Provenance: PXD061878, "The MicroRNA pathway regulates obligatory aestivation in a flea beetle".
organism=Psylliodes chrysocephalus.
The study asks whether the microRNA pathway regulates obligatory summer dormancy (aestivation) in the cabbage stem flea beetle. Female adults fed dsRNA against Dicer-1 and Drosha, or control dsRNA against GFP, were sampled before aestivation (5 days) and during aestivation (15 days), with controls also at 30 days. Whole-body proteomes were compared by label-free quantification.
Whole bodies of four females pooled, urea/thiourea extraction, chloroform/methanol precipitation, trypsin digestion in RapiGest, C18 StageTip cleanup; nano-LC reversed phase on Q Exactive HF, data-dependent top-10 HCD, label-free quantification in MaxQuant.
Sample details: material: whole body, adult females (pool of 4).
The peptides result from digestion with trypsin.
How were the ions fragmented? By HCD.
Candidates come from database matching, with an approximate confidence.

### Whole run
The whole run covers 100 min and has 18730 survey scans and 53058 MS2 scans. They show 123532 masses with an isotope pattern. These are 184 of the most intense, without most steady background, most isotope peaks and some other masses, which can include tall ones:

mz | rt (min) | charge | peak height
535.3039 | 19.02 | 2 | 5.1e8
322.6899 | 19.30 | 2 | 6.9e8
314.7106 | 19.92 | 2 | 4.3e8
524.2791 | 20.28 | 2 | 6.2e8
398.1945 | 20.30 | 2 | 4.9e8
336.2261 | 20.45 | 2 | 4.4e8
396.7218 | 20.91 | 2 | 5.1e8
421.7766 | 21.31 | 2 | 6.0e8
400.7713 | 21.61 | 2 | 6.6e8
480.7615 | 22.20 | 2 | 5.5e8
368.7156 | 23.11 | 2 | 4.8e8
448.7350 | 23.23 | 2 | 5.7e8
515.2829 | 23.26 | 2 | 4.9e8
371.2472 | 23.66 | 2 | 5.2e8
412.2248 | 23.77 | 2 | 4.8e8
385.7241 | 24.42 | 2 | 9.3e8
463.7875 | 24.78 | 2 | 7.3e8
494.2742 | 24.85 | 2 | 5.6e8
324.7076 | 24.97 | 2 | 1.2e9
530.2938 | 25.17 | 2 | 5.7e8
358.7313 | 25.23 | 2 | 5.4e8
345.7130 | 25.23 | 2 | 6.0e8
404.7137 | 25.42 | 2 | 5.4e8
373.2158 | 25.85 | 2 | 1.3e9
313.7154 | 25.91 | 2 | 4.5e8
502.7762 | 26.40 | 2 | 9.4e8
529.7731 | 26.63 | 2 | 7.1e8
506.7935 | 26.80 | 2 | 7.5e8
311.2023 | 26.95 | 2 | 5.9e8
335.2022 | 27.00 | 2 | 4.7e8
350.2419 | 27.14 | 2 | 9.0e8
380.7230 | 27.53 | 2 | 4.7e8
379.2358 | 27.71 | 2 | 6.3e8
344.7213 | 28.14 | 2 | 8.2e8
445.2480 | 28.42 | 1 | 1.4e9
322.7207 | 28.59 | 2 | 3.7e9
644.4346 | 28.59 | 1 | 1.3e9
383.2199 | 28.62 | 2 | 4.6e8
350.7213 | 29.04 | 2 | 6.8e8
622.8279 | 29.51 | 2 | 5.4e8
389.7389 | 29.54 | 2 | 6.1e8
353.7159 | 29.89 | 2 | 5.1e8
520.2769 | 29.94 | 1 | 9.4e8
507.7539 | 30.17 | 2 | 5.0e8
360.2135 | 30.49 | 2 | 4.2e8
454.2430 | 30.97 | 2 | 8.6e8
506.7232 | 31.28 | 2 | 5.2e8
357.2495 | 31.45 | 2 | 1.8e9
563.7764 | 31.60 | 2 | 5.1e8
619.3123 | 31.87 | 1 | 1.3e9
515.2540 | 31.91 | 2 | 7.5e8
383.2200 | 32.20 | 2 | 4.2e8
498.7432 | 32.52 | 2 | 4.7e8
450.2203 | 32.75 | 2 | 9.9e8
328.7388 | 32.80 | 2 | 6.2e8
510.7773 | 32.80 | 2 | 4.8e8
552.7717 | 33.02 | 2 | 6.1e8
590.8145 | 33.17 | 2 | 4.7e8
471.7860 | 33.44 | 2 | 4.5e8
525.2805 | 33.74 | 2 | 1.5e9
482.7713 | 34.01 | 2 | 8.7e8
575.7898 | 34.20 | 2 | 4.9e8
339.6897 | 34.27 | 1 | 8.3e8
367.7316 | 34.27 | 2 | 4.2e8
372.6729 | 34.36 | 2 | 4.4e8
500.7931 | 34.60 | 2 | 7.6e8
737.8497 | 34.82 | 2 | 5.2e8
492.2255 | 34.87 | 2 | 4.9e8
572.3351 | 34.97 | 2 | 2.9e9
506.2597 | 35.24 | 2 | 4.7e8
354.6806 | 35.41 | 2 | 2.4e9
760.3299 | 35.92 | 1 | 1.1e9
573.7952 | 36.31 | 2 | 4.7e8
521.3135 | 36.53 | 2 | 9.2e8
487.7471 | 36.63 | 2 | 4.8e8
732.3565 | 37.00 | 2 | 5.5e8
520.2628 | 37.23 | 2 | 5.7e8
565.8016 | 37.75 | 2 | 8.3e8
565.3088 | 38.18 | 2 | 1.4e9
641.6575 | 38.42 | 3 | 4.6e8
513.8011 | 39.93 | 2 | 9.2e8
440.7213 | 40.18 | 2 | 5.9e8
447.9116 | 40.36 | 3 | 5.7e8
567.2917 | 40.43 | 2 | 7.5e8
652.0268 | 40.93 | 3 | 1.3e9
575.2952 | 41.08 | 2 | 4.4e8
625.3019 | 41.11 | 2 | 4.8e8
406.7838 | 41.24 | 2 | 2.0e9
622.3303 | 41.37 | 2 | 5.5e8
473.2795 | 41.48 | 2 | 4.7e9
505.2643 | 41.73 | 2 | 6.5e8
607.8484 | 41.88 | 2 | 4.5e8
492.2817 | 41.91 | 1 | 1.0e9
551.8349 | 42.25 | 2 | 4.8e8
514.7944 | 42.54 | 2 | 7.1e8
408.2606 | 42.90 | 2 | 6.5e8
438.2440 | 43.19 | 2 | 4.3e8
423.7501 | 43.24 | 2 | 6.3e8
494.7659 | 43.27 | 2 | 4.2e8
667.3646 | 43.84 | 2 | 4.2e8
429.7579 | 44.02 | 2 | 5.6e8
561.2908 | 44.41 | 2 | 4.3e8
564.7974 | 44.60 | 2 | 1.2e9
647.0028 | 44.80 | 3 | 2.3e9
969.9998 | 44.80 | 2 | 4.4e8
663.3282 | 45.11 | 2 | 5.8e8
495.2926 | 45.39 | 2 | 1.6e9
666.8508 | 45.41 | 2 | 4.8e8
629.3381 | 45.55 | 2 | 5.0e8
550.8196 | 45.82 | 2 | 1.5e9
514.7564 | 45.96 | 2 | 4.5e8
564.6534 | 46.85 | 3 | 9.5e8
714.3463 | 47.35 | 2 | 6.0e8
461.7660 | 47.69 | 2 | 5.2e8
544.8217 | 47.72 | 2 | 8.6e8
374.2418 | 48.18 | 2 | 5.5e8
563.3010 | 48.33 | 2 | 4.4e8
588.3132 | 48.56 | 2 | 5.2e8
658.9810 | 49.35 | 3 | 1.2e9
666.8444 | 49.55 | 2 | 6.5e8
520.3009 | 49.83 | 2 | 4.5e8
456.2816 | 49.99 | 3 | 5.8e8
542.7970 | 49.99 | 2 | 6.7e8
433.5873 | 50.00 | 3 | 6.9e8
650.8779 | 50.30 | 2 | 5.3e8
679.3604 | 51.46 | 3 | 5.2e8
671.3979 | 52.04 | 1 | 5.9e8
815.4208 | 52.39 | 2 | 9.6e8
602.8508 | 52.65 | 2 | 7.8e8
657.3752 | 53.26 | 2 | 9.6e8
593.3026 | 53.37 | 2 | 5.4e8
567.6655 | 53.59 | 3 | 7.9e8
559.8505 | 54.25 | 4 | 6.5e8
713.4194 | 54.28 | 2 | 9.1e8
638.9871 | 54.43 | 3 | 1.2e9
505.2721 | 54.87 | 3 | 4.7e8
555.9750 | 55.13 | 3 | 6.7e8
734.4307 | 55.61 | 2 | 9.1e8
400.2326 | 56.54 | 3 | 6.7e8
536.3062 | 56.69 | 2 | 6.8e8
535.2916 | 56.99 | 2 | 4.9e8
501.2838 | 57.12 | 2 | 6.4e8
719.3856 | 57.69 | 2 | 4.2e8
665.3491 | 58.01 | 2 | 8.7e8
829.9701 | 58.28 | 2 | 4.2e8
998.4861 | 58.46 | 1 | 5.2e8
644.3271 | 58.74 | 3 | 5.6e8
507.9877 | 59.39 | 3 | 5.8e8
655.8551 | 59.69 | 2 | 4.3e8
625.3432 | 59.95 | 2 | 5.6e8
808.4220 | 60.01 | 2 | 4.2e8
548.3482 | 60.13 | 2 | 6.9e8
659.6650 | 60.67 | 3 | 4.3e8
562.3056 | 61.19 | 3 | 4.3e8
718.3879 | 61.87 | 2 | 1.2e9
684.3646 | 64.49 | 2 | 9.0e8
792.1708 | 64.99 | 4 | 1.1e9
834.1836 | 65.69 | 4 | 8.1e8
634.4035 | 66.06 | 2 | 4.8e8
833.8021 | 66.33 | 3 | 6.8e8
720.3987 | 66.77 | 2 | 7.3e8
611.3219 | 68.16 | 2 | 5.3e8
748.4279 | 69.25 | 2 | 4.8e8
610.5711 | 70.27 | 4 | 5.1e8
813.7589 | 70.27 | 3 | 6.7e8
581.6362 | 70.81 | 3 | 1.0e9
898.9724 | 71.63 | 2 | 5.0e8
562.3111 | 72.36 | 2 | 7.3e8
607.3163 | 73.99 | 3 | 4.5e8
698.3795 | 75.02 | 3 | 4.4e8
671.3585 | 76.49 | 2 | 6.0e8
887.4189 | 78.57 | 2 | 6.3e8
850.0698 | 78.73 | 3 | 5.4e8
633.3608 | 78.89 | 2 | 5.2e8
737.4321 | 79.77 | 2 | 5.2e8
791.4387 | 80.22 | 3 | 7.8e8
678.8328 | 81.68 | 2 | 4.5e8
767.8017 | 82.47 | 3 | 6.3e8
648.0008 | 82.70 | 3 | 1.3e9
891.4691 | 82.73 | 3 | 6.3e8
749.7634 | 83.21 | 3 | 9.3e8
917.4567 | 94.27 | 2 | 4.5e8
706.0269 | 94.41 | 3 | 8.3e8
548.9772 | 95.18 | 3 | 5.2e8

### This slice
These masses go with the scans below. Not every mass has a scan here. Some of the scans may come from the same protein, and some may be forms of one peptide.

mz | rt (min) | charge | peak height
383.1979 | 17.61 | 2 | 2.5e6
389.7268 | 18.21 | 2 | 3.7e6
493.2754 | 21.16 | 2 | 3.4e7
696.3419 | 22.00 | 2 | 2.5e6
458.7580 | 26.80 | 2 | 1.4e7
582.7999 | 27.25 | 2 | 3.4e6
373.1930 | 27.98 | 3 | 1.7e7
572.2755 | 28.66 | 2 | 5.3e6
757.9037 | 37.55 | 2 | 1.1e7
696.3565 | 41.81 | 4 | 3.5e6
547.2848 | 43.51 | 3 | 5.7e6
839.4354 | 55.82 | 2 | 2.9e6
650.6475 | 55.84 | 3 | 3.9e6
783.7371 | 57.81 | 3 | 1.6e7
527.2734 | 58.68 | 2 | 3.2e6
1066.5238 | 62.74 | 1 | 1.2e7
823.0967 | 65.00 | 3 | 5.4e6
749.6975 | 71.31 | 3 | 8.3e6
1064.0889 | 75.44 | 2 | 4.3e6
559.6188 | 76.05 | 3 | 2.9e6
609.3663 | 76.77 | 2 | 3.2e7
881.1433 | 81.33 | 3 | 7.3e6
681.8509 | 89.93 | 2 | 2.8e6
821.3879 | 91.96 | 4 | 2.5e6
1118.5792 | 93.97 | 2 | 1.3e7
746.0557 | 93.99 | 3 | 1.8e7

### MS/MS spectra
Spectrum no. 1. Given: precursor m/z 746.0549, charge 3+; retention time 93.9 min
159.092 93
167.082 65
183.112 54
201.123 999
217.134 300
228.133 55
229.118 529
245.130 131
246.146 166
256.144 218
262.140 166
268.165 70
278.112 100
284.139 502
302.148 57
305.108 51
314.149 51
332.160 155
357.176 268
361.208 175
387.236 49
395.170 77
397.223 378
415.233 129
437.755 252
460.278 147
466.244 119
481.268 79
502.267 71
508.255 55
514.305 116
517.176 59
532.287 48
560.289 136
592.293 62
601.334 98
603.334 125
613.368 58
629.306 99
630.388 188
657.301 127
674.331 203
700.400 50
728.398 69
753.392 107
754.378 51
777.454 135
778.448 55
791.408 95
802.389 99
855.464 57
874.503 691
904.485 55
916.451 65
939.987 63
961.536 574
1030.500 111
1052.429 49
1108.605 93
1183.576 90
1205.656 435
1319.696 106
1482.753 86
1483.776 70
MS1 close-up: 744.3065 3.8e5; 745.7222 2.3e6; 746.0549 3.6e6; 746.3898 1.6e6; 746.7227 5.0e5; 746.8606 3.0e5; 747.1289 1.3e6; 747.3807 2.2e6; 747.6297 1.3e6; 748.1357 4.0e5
Labelled peaks:
- 262.140: y2 +DK
- 361.208: y3 +V
- 460.278: y4 +V
- 630.388: y6 +GL
- 777.454: y7 +F
- 874.503: y8 +P
- 437.755: y8++
- 961.536: y9 +S
- 481.268: y9++
- 1108.605: y10 +F
- 1205.656: y11 +P
- 603.334: y11++
- 1319.696: y12 +N
- 1482.753: y13 +Y
- 939.987: y16++ +PWL
- 229.118: b2 +DL
- 357.176: b3 +Q
- 753.392: b6 +PWL
- 916.451: b7 +Y
- 1030.500: b8 +N
- 201.123: a2
- 217.134: int PF-CO
- 245.130: int PF
- 256.144: int PW-CO
- 278.112: int YN
- 284.139: int PW
- 302.148: int PFG
- 314.149: int PFS-H2O
- 332.160: int PFS
- 397.223: int PWL
- 415.233: int PFGL
- 514.305: int PFGLV
- 560.289: int PWLY
- 613.368: int PFGLVV
- 674.331: int PWLYN
- 159.092: imm W
Call: DLQPWLYNPFSPFGLVVDK at M+1 (very high)

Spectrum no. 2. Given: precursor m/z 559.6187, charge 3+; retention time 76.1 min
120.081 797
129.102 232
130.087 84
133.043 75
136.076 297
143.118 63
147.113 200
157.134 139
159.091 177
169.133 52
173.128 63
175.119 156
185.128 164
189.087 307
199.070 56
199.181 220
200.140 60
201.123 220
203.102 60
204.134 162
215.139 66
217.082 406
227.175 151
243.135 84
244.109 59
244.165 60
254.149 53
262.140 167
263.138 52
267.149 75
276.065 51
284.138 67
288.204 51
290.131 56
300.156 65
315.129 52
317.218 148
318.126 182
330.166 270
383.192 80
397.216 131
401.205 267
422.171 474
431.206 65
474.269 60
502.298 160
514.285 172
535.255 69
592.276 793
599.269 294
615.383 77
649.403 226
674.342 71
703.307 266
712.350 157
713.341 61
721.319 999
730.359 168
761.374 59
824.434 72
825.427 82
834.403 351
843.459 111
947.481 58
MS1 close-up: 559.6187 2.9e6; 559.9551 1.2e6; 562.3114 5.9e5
Labelled peaks:
- 147.113: y1 +K
- 262.140: y2 +D
- 422.171: y3 +C(+57.02)
- 535.255: y4 +I
- 592.276: y5 +G
- 721.319: y6 +E
- 834.403: y7 +I
- 947.481: y8 +L
- 674.342: y12++
- 217.082: b2 +SE
- 330.166: b3 +L
- 401.205: b4 +A
- 514.285: b5 +L
- 730.359: b7 +SE
- 129.102: y1-H2O
- 130.087: y1-NH3
- 703.307: y6-H2O
- 199.070: b2-H2O
- 383.192: b4-H2O
- 712.350: b7-H2O
- 189.087: a2
- 157.134: int LA-CO
- 173.128: int LS-CO
- 185.128: int LA
- 199.181: int LI-CO
- 201.123: int LS
- 215.139: int EL-CO
- 227.175: int LI
- 243.135: int EL
- 276.065: int C(+57.02)D
- 300.156: int IEG
- 133.043: imm C(cam)
Call: SELALSELIEGIC(+57.02)DK (very high)

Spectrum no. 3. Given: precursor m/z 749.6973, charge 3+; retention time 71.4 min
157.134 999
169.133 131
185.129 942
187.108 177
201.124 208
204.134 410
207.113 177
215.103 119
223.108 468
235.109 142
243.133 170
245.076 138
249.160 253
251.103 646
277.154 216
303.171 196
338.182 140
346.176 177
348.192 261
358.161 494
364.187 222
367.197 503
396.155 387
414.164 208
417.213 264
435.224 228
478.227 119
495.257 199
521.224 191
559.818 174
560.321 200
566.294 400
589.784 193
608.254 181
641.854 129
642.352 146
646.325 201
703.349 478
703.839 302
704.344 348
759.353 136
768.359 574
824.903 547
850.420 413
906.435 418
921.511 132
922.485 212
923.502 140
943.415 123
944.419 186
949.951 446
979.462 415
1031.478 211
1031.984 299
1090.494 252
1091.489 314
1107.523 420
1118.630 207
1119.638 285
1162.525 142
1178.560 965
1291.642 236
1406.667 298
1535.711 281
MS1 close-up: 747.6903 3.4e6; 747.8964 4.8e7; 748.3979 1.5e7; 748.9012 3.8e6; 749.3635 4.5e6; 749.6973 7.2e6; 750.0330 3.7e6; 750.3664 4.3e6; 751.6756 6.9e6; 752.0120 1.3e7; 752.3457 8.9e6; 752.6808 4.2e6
Labelled peaks:
- 204.134: y2 +GK
- 367.197: y3 +Y
- 495.257: y4 +Q
- 566.294: y5 +A
- 703.349: y6 +H
- 850.420: y7 +F
- 979.462: y8 +E
- 1107.523: y9 +Q
- 1178.560: y10 +A
- 589.784: y10++
- 1291.642: y11 +I
- 646.325: y11++
- 1406.667: y12 +D
- 703.839: y12++
- 1535.711: y13 +E
- 768.359: y13++
- 824.903: y14++ +L
- 906.435: y15++ +Y
- 949.951: y16++ +S
- 1031.478: y17++ +Y
- 185.129: b2 +LA
- 348.192: b3 +Y
- 435.224: b4 +S
- 187.108: y2-NH3
- 478.227: y4-NH3
- 1090.494: y9-NH3
- 759.353: y13-H2O++
- 417.213: b4-H2O
- 157.134: a2
- 207.113: int AY-CO
- 223.108: int YS-CO
- 235.109: int AY
- 243.133: int LE
- 245.076: int ED
- 249.160: int YL-CO
- 251.103: int YS
- 277.154: int YL
- 346.176: int SYL-H2O
- 358.161: int LED
- 364.187: int SYL
- 396.155: int YSY-H2O
- 414.164: int YSY
- 521.224: int YLED
- 704.344: y12++ isotope
- 1031.984: y17++ isotope
- 1091.489: y9-NH3 isotope
Call: LAYSYLEDIAQEFHAQYGK at M+1 (very high)

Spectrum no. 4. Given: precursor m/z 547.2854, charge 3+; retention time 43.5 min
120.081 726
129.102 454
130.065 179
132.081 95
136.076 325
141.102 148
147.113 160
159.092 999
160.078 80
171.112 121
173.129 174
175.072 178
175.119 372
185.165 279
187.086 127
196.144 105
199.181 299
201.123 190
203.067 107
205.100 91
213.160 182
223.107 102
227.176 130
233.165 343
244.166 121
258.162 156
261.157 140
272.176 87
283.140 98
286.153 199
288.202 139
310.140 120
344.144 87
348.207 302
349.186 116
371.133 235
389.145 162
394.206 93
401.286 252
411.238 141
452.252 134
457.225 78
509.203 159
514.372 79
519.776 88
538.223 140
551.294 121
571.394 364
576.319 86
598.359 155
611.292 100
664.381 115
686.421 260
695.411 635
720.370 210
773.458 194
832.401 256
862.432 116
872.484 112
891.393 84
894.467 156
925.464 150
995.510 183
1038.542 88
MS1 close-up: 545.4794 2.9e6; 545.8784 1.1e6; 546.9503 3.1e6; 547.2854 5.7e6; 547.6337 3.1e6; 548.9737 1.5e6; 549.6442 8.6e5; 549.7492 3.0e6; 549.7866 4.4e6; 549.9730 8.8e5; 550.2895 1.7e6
Labelled peaks:
- 147.113: y1 +K
- 244.166: y2 +P
- 598.359: y5 +PEK
- 695.411: y6 +P
- 348.207: y6++
- 925.464: y8 +DD
- 1038.542: y9 +I
- 519.776: y9++
- 576.319: y10++ +I
- 203.067: b2 +DS
- 389.145: b3 +W
- 129.102: y1-H2O
- 371.133: b3-H2O
- 175.072: a2
- 310.140: int DPP
- 344.144: int IDD
- 452.252: int PPEK
- 159.092: imm W
Call: DSWVIIDDPPEKPK at M+1 (very high)

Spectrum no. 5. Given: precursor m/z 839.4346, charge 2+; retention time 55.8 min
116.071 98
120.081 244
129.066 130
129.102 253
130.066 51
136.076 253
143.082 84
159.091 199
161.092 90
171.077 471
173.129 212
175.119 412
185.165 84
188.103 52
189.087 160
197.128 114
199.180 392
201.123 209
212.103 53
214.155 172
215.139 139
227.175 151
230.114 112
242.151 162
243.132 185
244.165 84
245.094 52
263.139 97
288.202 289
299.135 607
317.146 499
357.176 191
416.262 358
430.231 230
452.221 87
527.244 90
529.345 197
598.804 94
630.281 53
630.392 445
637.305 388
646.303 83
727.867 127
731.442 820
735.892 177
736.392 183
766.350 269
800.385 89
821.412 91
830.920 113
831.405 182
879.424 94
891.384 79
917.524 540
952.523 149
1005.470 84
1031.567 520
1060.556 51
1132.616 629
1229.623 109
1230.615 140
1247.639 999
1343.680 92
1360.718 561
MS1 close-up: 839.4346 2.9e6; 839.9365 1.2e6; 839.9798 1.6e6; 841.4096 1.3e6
Labelled peaks:
- 175.119: y1 +R
- 288.202: y2 +L
- 416.262: y3 +Q
- 529.345: y4 +L
- 630.392: y5 +T
- 731.442: y6 +T
- 917.524: y7 +W
- 1031.567: y8 +N
- 1132.616: y9 +T
- 1247.639: y10 +D
- 1360.718: y11 +L
- 189.087: b2 +ST
- 317.146: b3 +Q
- 430.231: b4 +L
- 646.303: b6 +DT
- 1229.623: y10-H2O
- 1230.615: y10-NH3
- 735.892: y12-H2O++
- 171.077: b2-H2O
- 299.135: b3-H2O
- 527.244: b5-H2O
- 161.092: a2
- 197.128: int TL-H2O
- 212.103: int TQ-H2O
- 214.155: int QL-CO
- 215.139: int TL
- 230.114: int TQ
- 242.151: int QL
- 357.176: int QLD
- 159.091: imm W
- 736.392: y12-H2O++ isotope
Call: STQLDTNWTTLQLR at M+1 (very high)

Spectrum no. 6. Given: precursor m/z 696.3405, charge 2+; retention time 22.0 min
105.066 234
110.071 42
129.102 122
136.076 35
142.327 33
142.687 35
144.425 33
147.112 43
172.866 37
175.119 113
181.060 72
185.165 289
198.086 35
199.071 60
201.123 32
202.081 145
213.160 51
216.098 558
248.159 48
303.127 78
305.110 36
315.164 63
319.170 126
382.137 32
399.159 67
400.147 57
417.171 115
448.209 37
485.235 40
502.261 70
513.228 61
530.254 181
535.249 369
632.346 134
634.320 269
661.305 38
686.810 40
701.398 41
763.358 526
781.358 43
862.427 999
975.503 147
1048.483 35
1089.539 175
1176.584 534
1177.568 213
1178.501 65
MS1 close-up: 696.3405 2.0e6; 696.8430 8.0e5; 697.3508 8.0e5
Labelled peaks:
- 175.119: y1 +R
- 319.170: y3 +SG
- 448.209: y4 +E
- 535.249: y5 +S
- 634.320: y6 +V
- 763.358: y7 +E
- 862.427: y8 +V
- 975.503: y9 +I
- 1089.539: y10 +N
- 1176.584: y11 +S
- 216.098: b2 +SQ
- 303.127: b3 +S
- 417.171: b4 +N
- 530.254: b5 +I
- 198.086: b2-H2O
- 199.071: b2-NH3
- 399.159: b4-H2O
- 400.147: b4-NH3
- 513.228: b5-NH3
- 502.261: a5
- 185.165: int IV-CO
- 202.081: int SN
- 213.160: int IV
- 315.164: int SNI
Call: SQSNIVEVSESGR (very high)

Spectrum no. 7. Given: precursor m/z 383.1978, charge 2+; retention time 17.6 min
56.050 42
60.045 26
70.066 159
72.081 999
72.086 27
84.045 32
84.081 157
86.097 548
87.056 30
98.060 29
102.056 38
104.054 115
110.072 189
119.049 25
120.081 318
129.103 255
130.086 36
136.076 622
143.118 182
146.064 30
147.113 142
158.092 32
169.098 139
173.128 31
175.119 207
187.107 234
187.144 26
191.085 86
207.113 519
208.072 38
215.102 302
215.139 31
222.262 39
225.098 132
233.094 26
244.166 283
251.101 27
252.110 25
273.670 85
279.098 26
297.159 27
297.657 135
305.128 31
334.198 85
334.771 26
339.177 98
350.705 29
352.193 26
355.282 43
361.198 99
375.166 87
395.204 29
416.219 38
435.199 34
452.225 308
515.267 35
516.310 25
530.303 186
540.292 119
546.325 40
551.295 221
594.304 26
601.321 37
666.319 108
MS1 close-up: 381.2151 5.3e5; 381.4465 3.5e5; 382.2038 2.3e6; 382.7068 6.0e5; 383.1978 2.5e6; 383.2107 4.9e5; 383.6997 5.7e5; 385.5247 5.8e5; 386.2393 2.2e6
Labelled peaks:
- 175.119: y1 +R
- 395.204: y3 +GY
- 452.225: y4 +G
- 551.295: y5 +V
- 666.319: y6 +D
- 215.102: b2 +VD
- 158.092: y1-NH3
- 435.199: y4-NH3
- 187.107: a2
- 72.081: imm V
- 136.076: imm Y
Call: VDVGGYR (high)

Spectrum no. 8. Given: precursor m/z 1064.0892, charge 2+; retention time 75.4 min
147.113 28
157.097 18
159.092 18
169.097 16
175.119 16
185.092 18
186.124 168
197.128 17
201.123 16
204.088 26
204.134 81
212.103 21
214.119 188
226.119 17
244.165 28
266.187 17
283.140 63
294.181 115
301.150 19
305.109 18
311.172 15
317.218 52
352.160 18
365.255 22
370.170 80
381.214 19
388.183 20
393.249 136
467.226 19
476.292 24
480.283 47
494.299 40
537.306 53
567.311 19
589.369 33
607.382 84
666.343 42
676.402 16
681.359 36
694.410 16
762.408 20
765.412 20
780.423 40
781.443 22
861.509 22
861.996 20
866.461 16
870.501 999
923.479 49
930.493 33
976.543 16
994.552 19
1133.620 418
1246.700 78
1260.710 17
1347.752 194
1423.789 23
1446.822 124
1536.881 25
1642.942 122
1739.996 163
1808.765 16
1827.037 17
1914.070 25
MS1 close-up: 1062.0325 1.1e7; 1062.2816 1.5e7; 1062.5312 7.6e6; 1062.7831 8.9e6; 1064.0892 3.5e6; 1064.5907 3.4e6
Labelled peaks:
- 147.113: y1 +K
- 204.134: y2 +G
- 317.218: y3 +I
- 480.283: y4 +Y
- 537.306: y5 +G
- 666.343: y6 +E
- 765.412: y7 +V
- 866.461: y8 +T
- 923.479: y9 +G
- 1133.620: y11 +PL
- 567.311: y11++
- 1246.700: y12 +L
- 1347.752: y13 +T
- 1446.822: y14 +V
- 1642.942: y16 +PV
- 1739.996: y17 +P
- 870.501: y17++
- 1827.037: y18 +S
- 1914.070: y19 +S
- 214.119: b2 +NV
- 301.150: b3 +S
- 388.183: b4 +S
- 681.359: b7 +PPV
- 780.423: b8 +V
- 994.552: b10 +TL
- 283.140: b3-H2O
- 370.170: b4-H2O
- 467.226: b5-H2O
- 762.408: b8-H2O
- 976.543: b10-H2O
- 186.124: a2
- 157.097: int SP-CO
- 185.092: int SP
- 197.128: int PV
- 201.123: int VT
- 294.181: int PPV
- 381.214: int SPPV
- 393.249: int PPVV
- 494.299: int PPVVT
- 607.382: int PPVVTL
Call: NVSSPPVVTLPLGTVEGYIGK (very high)

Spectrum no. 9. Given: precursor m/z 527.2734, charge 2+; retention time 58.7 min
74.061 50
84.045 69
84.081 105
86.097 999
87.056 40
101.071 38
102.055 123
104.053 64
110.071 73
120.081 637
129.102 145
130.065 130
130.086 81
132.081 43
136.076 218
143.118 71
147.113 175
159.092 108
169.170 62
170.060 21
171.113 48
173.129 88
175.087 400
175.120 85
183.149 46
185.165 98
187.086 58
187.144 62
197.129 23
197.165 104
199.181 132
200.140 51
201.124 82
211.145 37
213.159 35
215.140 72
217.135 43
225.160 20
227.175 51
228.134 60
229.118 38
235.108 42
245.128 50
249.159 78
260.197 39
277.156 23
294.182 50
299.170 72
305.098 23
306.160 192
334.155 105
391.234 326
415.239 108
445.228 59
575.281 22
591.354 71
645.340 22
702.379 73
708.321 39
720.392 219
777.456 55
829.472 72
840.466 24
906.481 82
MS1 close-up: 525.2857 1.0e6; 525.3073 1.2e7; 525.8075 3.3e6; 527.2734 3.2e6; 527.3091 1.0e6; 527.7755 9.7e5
Labelled peaks:
- 147.113: y1 +K
- 294.182: y2 +F
- 391.234: y3 +P
- 591.354: y5 +SL
- 720.392: y6 +E
- 334.155: b2 +FW
- 129.102: y1-H2O
- 130.086: y1-NH3
- 277.156: y2-NH3
- 702.379: y6-H2O
- 445.228: y7-NH3++
- 306.160: a2
- 173.129: int SL-CO
- 183.149: int LP-CO
- 201.124: int SL
- 211.145: int LP
- 217.135: int PF-CO
- 245.128: int PF
- 84.045: imm E-H2O
- 84.081: imm K-NH3
- 86.097: imm L/I
- 102.055: imm E
- 120.081: imm F
- 159.092: imm W
Call: FWESLPFK (very high)

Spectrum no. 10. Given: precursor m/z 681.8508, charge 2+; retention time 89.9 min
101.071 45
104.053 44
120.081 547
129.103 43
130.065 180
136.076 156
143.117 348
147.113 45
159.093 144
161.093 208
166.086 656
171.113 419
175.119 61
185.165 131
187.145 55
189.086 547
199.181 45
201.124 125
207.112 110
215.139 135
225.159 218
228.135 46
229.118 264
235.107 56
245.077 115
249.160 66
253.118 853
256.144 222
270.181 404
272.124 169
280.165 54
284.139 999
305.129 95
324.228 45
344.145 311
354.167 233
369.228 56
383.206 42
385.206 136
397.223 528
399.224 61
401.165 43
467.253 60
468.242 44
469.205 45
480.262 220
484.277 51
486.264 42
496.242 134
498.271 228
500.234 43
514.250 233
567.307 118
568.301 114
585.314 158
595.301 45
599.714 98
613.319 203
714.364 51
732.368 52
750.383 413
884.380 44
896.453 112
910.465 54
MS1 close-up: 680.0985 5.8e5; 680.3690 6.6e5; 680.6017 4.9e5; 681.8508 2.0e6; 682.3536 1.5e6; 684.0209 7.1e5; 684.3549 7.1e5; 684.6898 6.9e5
Labelled peaks:
- 166.086: y1 +F
- 253.118: y2 +S
- 354.167: y3 +T
- 467.253: y4 +I
- 750.383: y6 +PW
- 171.113: b2 +GL
- 270.181: b3 +V
- 399.224: b4 +E
- 514.250: b5 +D
- 613.319: b6 +V
- 896.453: b8 +PW
- 235.107: y2-H2O
- 732.368: y6-H2O
- 496.242: b5-H2O
- 143.117: a2
- 161.093: int TS-CO
- 187.145: int IT-CO
- 189.086: int TS
- 201.124: int VE-CO
- 215.139: int IT
- 229.118: int VE
- 245.077: int ED
- 256.144: int PW-CO
- 284.139: int PW
- 344.145: int VED
- 383.206: int VPW
- 397.223: int PWI
- 498.271: int PWIT
- 120.081: imm F
- 159.093: imm W
Call: GLVEDVPWITSF (very high)

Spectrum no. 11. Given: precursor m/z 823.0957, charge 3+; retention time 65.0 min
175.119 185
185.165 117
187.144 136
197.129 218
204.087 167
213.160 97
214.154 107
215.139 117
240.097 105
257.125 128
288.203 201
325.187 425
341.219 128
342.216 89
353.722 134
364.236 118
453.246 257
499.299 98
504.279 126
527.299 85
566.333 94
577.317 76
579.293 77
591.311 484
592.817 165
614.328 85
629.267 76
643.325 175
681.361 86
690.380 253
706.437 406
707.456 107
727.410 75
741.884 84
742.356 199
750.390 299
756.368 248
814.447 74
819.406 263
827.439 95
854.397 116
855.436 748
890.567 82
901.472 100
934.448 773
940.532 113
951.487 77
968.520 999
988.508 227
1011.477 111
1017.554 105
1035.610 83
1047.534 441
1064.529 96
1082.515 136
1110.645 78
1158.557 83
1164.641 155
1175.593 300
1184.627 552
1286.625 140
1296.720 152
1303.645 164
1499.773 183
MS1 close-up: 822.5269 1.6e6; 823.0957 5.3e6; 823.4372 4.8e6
Labelled peaks:
- 175.119: y1 +R
- 288.203: y2 +I
- 504.279: y4 +SE
- 591.311: y5 +S
- 690.380: y6 +V
- 934.448: y8 +DE
- 1047.534: y9 +L
- 1175.593: y10 +Q
- 1303.645: y11 +Q
- 1499.773: y13 +PV
- 750.390: y13++
- 364.236: b3 +ILH
- 527.299: b4 +Y
- 756.368: b6 +ND
- 855.436: b7 +V
- 968.520: b8 +I
- 1164.641: b10 +PV
- 1158.557: y10-NH3
- 579.293: y10-H2O++
- 1286.625: y11-NH3
- 643.325: y11-H2O++
- 741.884: y13-NH3++
- 951.487: b8-NH3
- 827.439: a7
- 940.532: a8
- 185.165: int VI-CO
- 197.129: int PV
- 213.160: int VI
- 257.125: int QQ
- 325.187: int PVQ
- 453.246: int PVQQ
- 566.333: int PVQQL
- 681.361: int PVQQLD
Call: ILHYNDVIPVQQLDEVSSEIR (very high)

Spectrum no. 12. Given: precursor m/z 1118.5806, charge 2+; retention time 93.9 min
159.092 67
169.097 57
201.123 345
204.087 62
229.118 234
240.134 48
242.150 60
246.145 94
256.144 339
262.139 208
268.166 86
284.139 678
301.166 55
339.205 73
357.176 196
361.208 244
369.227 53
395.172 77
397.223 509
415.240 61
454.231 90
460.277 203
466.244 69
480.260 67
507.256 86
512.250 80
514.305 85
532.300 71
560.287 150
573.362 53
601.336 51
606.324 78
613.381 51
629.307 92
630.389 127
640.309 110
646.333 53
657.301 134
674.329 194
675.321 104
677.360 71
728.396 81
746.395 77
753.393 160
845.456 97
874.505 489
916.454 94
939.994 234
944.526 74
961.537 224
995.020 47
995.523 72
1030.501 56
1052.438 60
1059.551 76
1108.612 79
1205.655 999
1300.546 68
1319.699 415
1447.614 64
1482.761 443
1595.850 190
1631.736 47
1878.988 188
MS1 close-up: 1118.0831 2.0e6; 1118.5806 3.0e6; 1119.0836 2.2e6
Labelled peaks:
- 262.139: y2 +DK
- 361.208: y3 +V
- 460.277: y4 +V
- 573.362: y5 +L
- 630.389: y6 +G
- 874.505: y8 +PF
- 961.537: y9 +S
- 1108.612: y10 +F
- 1205.655: y11 +P
- 1319.699: y12 +N
- 1482.761: y13 +Y
- 1595.850: y14 +L
- 1878.988: y16 +PW
- 939.994: y16++
- 229.118: b2 +DL
- 357.176: b3 +Q
- 454.231: b4 +P
- 640.309: b5 +W
- 753.393: b6 +L
- 916.454: b7 +Y
- 1030.501: b8 +N
- 995.020: y17-H2O++
- 201.123: a2
- 242.150: int LQ
- 256.144: int PW-CO
- 284.139: int PW
- 339.205: int LQP
- 397.223: int PWL
- 514.305: int PFGLV
- 560.287: int PWLY
- 674.329: int PWLYN
- 159.092: imm W
- 995.523: y17-H2O++ isotope
Call: DLQPWLYNPFSPFGLVVDK at M+1 (very high)

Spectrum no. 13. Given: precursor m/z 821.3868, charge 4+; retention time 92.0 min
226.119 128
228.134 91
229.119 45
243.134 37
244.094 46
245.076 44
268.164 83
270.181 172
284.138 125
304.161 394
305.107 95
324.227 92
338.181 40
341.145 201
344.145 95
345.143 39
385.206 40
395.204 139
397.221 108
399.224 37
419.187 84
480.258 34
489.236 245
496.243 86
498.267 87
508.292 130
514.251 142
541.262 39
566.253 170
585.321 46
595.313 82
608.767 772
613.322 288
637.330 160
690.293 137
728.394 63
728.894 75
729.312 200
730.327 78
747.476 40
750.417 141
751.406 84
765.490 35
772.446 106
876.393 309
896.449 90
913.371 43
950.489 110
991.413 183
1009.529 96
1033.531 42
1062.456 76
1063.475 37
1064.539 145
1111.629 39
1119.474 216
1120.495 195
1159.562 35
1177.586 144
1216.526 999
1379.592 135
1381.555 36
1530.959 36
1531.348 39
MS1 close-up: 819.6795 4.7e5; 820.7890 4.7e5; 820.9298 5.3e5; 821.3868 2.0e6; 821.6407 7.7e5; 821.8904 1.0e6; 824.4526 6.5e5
Labelled peaks:
- 304.161: y2 +ER
- 419.187: y3 +D
- 566.253: y4 +F
- 729.312: y5 +Y
- 876.393: y6 +F
- 991.413: y7 +D
- 1062.456: y8 +A
- 1119.474: y9 +G
- 1216.526: y10 +P
- 608.767: y10++
- 1379.592: y11 +Y
- 690.293: y11++
- 270.181: b3 +GLV
- 399.224: b4 +E
- 514.251: b5 +D
- 613.322: b6 +V
- 896.449: b8 +PW
- 1009.529: b9 +I
- 496.243: b5-H2O
- 595.313: b6-H2O
- 585.321: a6
- 226.119: int PGA
- 229.119: int VE
- 244.094: int GAD
- 245.076: int ED
- 284.138: int PW
- 341.145: int PGAD
- 344.145: int VED
- 345.143: int SAEG
- 397.221: int PWI
Call: GLVEDVPWITSFTSAEGLYPGADFYFDER at M+1 (very high)

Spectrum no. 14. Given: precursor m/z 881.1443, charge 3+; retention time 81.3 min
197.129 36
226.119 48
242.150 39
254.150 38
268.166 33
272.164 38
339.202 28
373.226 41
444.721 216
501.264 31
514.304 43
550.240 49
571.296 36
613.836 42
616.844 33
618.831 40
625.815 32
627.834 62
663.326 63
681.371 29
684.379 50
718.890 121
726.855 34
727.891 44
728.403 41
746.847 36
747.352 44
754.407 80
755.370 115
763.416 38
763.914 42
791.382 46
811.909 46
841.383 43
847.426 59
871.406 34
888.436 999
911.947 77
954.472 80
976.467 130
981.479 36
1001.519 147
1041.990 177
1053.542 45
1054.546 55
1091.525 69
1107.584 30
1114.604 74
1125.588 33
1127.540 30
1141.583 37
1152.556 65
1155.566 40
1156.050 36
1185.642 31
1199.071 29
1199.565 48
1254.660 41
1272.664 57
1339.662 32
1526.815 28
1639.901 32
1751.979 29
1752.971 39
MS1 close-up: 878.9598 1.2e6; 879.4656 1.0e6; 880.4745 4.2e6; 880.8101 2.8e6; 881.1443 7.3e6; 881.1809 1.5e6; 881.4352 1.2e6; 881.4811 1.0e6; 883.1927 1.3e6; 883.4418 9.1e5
Labelled peaks: -
Call: unknown

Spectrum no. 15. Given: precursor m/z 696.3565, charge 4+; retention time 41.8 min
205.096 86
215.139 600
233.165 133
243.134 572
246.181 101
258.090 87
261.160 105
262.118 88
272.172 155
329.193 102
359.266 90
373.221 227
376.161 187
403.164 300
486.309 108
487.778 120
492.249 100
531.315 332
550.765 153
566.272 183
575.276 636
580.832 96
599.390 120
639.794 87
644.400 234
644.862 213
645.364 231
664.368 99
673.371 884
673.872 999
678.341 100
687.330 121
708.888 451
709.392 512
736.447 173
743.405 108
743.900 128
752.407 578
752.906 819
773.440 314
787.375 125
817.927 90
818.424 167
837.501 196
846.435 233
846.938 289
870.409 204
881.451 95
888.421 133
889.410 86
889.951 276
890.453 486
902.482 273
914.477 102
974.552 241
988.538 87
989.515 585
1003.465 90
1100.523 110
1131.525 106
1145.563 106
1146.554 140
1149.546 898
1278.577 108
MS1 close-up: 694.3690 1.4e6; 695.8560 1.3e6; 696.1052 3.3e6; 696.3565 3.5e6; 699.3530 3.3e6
Labelled peaks:
- 272.172: y2 +PR
- 373.221: y3 +T
- 486.309: y4 +I
- 599.390: y5 +L
- 736.447: y6 +H
- 837.501: y7 +T
- 974.552: y8 +H
- 487.778: y8++
- 580.832: y10++ +SV
- 644.862: y12++ +GA
- 673.371: y13++ +G
- 708.888: y14++ +A
- 752.407: y15++ +S
- 817.927: y16++ +M
- 846.435: y17++ +G
- 889.951: y18++ +S
- 205.096: b2 +FG
- 262.118: b3 +G
- 376.161: b4 +N
- 787.375: b8
- 888.421: b9 +T
- 1145.563: b12 +ISG
- 664.368: y13-H2O++
- 743.405: y15-H2O++
- 743.900: y15-NH3++
- 881.451: y18-NH3++
- 870.409: b9-H2O
- 645.364: y12++ isotope
- 673.872: y13++ isotope
- 709.392: y14++ isotope
- 752.906: y15++ isotope
- 818.424: y16++ isotope
- 846.938: y17++ isotope
- 890.453: y18++ isotope
Call: FGGNPNSITISGMSAGGASVHTHLITPR at M+3 (very high)

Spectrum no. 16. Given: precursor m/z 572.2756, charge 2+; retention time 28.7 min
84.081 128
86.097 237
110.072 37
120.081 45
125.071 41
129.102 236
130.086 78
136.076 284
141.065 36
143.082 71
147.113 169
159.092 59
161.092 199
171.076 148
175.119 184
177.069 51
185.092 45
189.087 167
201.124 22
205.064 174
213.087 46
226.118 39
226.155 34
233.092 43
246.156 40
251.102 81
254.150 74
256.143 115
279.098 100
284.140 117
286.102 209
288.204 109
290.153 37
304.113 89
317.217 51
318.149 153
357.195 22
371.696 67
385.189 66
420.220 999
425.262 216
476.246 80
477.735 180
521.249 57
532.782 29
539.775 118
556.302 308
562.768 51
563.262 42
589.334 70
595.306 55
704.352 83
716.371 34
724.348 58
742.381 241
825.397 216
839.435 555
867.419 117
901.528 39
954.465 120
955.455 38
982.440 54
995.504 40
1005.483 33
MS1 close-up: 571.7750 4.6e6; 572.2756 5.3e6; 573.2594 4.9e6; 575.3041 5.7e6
Labelled peaks:
- 175.119: y1 +R
- 288.204: y2 +L
- 425.262: y3 +H
- 556.302: y4 +M
- 742.381: y5 +W
- 371.696: y5++
- 839.435: y6 +P
- 420.220: y6++
- 954.465: y7 +D
- 477.735: y7++
- 521.249: y8++ +S
- 189.087: b2 +TS
- 304.113: b3 +D
- 171.076: b2-H2O
- 286.102: b3-H2O
- 161.092: a2
- 562.768: p-H2O++
- 563.262: p-NH3++
- 185.092: int DP-CO
- 213.087: int DP
- 256.143: int PW-CO
- 284.140: int PW
- 86.097: imm L/I
- 110.072: imm H
- 159.092: imm W
Call: TSDPWMHLR at M+1 (very high)

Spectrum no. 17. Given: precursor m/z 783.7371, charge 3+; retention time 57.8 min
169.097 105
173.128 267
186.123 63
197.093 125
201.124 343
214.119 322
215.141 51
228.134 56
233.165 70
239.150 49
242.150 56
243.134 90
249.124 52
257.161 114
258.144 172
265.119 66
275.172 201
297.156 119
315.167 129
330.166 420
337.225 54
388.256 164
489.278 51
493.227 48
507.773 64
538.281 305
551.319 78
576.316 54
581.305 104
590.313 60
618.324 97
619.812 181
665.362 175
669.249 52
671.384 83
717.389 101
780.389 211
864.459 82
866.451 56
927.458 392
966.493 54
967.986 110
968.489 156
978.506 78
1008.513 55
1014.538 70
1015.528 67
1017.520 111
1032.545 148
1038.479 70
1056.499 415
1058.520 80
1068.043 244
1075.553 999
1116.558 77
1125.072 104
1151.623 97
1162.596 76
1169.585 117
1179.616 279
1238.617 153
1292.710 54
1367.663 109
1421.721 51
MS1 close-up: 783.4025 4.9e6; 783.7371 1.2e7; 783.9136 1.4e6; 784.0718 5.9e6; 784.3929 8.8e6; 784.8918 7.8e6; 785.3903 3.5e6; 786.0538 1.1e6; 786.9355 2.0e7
Labelled peaks:
- 275.172: y2 +QK
- 388.256: y3 +I
- 551.319: y4 +Y
- 665.362: y5 +N
- 780.389: y6 +D
- 927.458: y7 +F
- 1056.499: y8 +E
- 1169.585: y9 +I
- 967.986: y15++
- 1017.520: y16++ +V
- 1068.043: y17++ +T
- 1125.072: y18++ +N
- 214.119: b2 +VN
- 315.167: b3 +T
- 671.384: b6 +VTR
- 1032.545: b9 +PYT
- 1179.616: b10 +F
- 590.313: b10++
- 1292.710: b11 +I
- 257.161: y2-H2O
- 258.144: y2-NH3
- 1008.513: y16-H2O++
- 1116.558: y18-NH3++
- 197.093: b2-NH3
- 297.156: b3-H2O
- 1014.538: b9-H2O
- 1015.528: b9-NH3
- 507.773: b9-H2O++
- 1162.596: b10-NH3
- 581.305: b10-H2O++
- 186.123: a2
- 1151.623: a10
- 173.128: int TV-CO
- 201.124: int TV
- 215.141: int IE-CO
- 242.150: int IQ
- 243.134: int IE
- 249.124: int TF
- 265.119: int YT
- 968.489: y15++ isotope
Call: VNTVTRPYTFIEFDNYIQK at M+1 (very high)

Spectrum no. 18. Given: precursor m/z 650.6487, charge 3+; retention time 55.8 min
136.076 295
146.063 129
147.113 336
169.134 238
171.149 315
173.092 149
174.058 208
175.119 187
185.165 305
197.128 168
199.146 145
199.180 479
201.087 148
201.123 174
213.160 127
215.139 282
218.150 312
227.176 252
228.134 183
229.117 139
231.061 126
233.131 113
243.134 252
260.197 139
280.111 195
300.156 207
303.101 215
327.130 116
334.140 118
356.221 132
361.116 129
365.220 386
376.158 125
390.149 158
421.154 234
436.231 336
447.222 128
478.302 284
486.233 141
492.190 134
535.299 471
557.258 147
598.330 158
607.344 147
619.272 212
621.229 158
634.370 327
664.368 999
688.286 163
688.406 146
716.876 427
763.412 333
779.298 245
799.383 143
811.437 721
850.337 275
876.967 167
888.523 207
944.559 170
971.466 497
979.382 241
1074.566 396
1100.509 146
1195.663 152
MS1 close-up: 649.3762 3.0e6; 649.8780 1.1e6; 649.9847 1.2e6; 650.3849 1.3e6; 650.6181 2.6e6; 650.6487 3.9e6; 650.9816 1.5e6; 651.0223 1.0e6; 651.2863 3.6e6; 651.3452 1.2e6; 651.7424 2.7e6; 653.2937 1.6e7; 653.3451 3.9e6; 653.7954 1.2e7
Labelled peaks:
- 175.119: y1 +R
- 436.231: y3 +FN
- 535.299: y4 +V
- 634.370: y5 +V
- 763.412: y6 +E
- 716.876: y12++
- 174.058: b1 +(+42.01)-M
- 303.101: b2 +E
- 146.063: a1
Call: (+42.01)-MESQPSKEDIEVVFNR (very high)

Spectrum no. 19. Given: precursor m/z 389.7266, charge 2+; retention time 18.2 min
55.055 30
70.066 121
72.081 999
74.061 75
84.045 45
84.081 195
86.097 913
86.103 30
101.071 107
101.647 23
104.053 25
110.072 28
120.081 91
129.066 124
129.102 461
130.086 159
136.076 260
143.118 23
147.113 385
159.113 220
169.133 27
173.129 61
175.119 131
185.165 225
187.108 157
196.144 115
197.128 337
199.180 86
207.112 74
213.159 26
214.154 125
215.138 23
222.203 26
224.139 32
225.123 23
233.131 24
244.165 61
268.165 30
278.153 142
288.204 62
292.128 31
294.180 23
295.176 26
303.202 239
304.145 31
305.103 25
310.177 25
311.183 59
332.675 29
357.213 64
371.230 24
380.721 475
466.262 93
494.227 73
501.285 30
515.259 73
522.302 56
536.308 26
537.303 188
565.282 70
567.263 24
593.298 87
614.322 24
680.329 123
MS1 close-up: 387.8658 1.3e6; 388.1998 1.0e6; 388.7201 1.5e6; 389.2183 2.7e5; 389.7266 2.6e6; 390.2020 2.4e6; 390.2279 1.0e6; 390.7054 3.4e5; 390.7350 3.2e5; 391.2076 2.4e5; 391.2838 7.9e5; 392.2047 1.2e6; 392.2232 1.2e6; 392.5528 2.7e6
Labelled peaks:
- 147.113: y1 +K
- 303.202: y3 +GV
- 466.262: y4 +Y
- 537.303: y5 +A
- 129.102: y1-H2O
- 130.086: y1-NH3
- 224.139: b2-H2O
- 225.123: b2-NH3
- 295.176: b3-H2O
- 515.259: b5-H2O
- 614.322: b6-H2O
- 101.071: a1
- 214.154: a2
- 380.721: p-H2O++
- 292.128: int AYG
- 72.081: imm V
- 84.045: imm Q-NH3
- 84.081: imm K-NH3
- 86.097: imm L/I
- 136.076: imm Y
Call: QIAYGVK (high)

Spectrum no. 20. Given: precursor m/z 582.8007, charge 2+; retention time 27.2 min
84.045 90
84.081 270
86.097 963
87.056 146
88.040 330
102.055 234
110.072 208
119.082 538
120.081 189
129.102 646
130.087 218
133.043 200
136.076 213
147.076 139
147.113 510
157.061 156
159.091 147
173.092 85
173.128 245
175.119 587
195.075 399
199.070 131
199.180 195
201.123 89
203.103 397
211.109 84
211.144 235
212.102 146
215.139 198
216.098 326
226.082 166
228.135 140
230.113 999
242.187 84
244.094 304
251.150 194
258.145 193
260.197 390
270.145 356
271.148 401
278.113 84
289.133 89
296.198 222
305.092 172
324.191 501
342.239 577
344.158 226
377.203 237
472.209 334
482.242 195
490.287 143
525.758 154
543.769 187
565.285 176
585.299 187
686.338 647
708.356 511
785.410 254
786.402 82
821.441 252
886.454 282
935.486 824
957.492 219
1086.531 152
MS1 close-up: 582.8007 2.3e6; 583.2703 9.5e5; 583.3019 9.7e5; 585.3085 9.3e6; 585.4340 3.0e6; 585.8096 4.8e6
Labelled peaks:
- 147.113: y1 +K
- 377.203: y3 +TE
- 490.287: y4 +L
- 708.356: y6 +SM
- 821.441: y7 +L
- 935.486: y8 +N
- 230.113: b2 +TQ
- 344.158: b3 +N
- 129.102: y1-H2O
- 130.087: y1-NH3
- 258.145: y2-H2O
- 212.102: b2-H2O
- 84.045: imm E-H2O
- 84.081: imm K-NH3
- 86.097: imm L/I
- 87.056: imm N
- 102.055: imm E
Call: TQNLSMLTEK (very high)
Likely also present: NEC(+57.02)SGLEATVTIC(+57.02)HR [z=3] - y1 175.119, b2 244.094, y3 472.209, y5 686.338, y6 785.410, y7 886.454, y8 957.492, y9 1086.531

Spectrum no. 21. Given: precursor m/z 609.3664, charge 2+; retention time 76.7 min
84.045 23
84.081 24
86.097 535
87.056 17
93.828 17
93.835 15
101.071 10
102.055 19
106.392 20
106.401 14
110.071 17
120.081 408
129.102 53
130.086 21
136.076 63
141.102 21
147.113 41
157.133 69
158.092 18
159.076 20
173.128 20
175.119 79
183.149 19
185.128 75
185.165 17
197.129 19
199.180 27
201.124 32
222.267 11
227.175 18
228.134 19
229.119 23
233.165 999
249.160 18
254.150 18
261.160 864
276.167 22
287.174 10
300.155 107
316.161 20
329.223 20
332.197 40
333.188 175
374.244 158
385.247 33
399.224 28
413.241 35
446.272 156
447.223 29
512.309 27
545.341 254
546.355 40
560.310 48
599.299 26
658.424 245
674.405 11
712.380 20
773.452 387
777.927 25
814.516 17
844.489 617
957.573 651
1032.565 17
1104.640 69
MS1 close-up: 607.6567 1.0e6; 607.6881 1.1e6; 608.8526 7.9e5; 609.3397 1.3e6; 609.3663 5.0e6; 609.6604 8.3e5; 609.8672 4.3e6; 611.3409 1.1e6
Labelled peaks:
- 175.119: y1 +R
- 276.167: y2 +T
- 333.188: y3 +G
- 446.272: y4 +L
- 545.341: y5 +V
- 658.424: y6 +I
- 773.452: y7 +D
- 844.489: y8 +A
- 957.573: y9 +L
- 1104.640: y10 +F
- 261.160: b2 +LF
- 374.244: b3 +L
- 560.310: b5 +AD
- 158.092: y1-NH3
- 316.161: y3-NH3
- 233.165: a2
- 157.133: int LA-CO
- 159.076: int GT
- 185.128: int LA
- 201.124: int DI-CO
- 229.119: int DI
- 300.155: int LAD
- 332.197: int FLA
- 399.224: int ADIV
- 413.241: int LADI
- 447.223: int FLAD
- 86.097: imm L/I
- 120.081: imm F
Call: LFLADIVLGTR (very high)

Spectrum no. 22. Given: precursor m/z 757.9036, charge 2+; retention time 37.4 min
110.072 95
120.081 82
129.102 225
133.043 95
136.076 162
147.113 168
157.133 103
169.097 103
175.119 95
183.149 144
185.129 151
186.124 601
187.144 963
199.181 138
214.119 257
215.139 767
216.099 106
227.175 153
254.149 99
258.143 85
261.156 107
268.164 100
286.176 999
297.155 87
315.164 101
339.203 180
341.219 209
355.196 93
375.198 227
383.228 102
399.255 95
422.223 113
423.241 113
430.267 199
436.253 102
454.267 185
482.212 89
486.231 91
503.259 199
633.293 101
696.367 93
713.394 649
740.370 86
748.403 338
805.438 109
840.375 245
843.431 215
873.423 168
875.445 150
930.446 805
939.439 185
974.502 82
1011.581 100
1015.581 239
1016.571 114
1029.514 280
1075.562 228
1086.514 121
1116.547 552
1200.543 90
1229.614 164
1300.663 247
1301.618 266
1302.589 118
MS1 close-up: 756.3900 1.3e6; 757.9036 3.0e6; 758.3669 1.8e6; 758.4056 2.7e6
Labelled peaks:
- 147.113: y1 +K
- 261.156: y2 +N
- 375.198: y3 +N
- 503.259: y4 +Q
- 713.394: y6 +PI
- 873.423: y7 +C(+57.02)
- 930.446: y8 +G
- 1029.514: y9 +V
- 1116.547: y10 +S
- 1300.663: y12 +AL
- 215.139: b2 +TI
- 286.176: b3 +A
- 129.102: y1-H2O
- 486.231: y4-NH3
- 696.367: y6-NH3
- 268.164: b3-H2O
- 187.144: a2
- 157.133: int IA-CO
- 185.129: int IA
- 339.203: int PIQ
- 133.043: imm C(cam)
Call: TIALSVGC(+57.02)PIQNNK (very high)

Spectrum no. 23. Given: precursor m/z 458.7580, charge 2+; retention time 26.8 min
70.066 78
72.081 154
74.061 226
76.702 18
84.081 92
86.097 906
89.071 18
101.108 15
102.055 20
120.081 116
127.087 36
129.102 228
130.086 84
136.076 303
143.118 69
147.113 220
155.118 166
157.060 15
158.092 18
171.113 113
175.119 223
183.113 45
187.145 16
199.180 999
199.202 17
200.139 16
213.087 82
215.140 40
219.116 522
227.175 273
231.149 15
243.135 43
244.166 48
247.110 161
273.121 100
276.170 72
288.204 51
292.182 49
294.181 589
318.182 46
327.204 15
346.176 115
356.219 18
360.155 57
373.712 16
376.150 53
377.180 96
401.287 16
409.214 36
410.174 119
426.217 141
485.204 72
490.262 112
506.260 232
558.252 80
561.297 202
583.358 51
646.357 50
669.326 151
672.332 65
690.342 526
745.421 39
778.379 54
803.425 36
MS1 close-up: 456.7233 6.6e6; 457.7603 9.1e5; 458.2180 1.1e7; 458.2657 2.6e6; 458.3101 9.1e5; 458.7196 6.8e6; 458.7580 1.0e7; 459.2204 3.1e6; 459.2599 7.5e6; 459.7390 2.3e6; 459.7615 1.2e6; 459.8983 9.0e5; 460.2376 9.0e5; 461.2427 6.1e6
Labelled peaks:
- 175.119: y1 +R
- 377.180: y3 +SD
- 490.262: y4 +L
- 561.297: y5 +A
- 690.342: y6 +E
- 803.425: y7 +I
- 227.175: b2 +LI
- 356.219: b3 +E
- 158.092: y1-NH3
- 273.121: y2-NH3
- 360.155: y3-NH3
- 672.332: y6-H2O
- 199.180: a2
- 215.140: int IE-CO
- 243.135: int IE
- 86.097: imm L/I
- 102.055: imm E
Call: LIEALSDR (very high)

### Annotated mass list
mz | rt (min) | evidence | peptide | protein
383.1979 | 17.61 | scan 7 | VDVGGYR | DUF3456 domain-containing protein (A0A9P0CTB5)
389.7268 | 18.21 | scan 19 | QIAYGVK | Carboxylic ester hydrolase (A0A9P0CIA8)
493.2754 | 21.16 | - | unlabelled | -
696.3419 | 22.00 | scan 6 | SQSNIVEVSESGR | Arf-GAP domain-containing protein (A0A9P0CFX8)
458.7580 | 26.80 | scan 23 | LIEALSDR | Carboxylic ester hydrolase (A0A9P0CIA8)
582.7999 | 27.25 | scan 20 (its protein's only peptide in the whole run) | TQNLSMLTEK | Vesicle-trafficking protein SEC22b-B (A0A9P0CW58) (rests on one peptide)
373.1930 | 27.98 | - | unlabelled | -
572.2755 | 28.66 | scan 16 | TSDPWMHLR at M+1 | Carboxylic ester hydrolase (A0A9P0CIA8)
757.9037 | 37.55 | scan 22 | TIALSVGC(+57.02)PIQNNK | Carboxylic ester hydrolase (A0A9P0CIA8)
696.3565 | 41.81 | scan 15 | FGGNPNSITISGMSAGGASVHTHLITPR at M+3 | Carboxylic ester hydrolase (A0A9P0CIA8)
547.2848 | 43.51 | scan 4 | DSWVIIDDPPEKPK at M+1 | Arf-GAP domain-containing protein (A0A9P0CFX8)
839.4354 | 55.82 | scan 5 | STQLDTNWTTLQLR at M+1 | Arf-GAP domain-containing protein (A0A9P0CFX8)
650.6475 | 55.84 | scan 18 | (+42.01)-MESQPSKEDIEVVFNR | Arf-GAP domain-containing protein (A0A9P0CFX8)
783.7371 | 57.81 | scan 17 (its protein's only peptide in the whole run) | VNTVTRPYTFIEFDNYIQK at M+1 | Vesicle-trafficking protein SEC22b-B (A0A9P0CW58) (rests on one peptide)
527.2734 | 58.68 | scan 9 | FWESLPFK | Carboxylic ester hydrolase (A0A9P0CIA8)
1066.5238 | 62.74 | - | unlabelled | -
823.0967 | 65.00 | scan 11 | ILHYNDVIPVQQLDEVSSEIR | Carboxylic ester hydrolase (A0A9P0CIA8)
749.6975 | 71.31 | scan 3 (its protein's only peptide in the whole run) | LAYSYLEDIAQEFHAQYGK at M+1 | Vesicle-trafficking protein SEC22b-B (A0A9P0CW58) (rests on one peptide)
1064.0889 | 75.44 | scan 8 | NVSSPPVVTLPLGTVEGYIGK | Carboxylic ester hydrolase (A0A9P0CIA8)
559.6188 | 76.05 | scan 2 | SELALSELIEGIC(+57.02)DK | DUF3456 domain-containing protein (A0A9P0CTB5)
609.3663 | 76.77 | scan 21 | LFLADIVLGTR | Carboxylic ester hydrolase (A0A9P0CIA8)
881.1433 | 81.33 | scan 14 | unlabelled | -
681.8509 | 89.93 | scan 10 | GLVEDVPWITSF | Carboxylic ester hydrolase (A0A9P0CIA8)
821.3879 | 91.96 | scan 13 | GLVEDVPWITSFTSAEGLYPGADFYFDER at M+1 | Carboxylic ester hydrolase (A0A9P0CIA8)
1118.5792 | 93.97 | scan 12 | DLQPWLYNPFSPFGLVVDK at M+1 | Carboxylic ester hydrolase (A0A9P0CIA8)
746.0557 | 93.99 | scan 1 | DLQPWLYNPFSPFGLVVDK at M+1 | Carboxylic ester hydrolase (A0A9P0CIA8)

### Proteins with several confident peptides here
- Scans 1, 8, 9, 10, 11, 12, 13, 15, 16, 19, 21, 22 and 23: 12 peptides of Carboxylic ester hydrolase (PSYICH_LOCUS2120, A0A9P0CIA8). These scans cover residues 17-37, 193-220, 251-264, 277-302, 320-348, 363-383, 400-418, 508-516 and 536-543 of its 555 residues.
- Scans 2 and 7: 2 peptides of DUF3456 domain-containing protein (PSYICH_LOCUS7064, A0A9P0CTB5). These scans cover residues 57-63 and 80-94 of its 187 residues.
- Scans 3, 17 and 20: 3 peptides of Vesicle-trafficking protein SEC22b-B (PSYICH_LOCUS7579, A0A9P0CW58). These scans cover residues 83-101, 103-121 and 170-179 of its 213 residues.
- Scans 4, 5, 6 and 18: 4 peptides of Arf-GAP domain-containing protein (PSYICH_LOCUS1808, A0A9P0CFX8). These scans cover residues 1-16, 65-78, 165-177 and 405-418 of its 547 residues.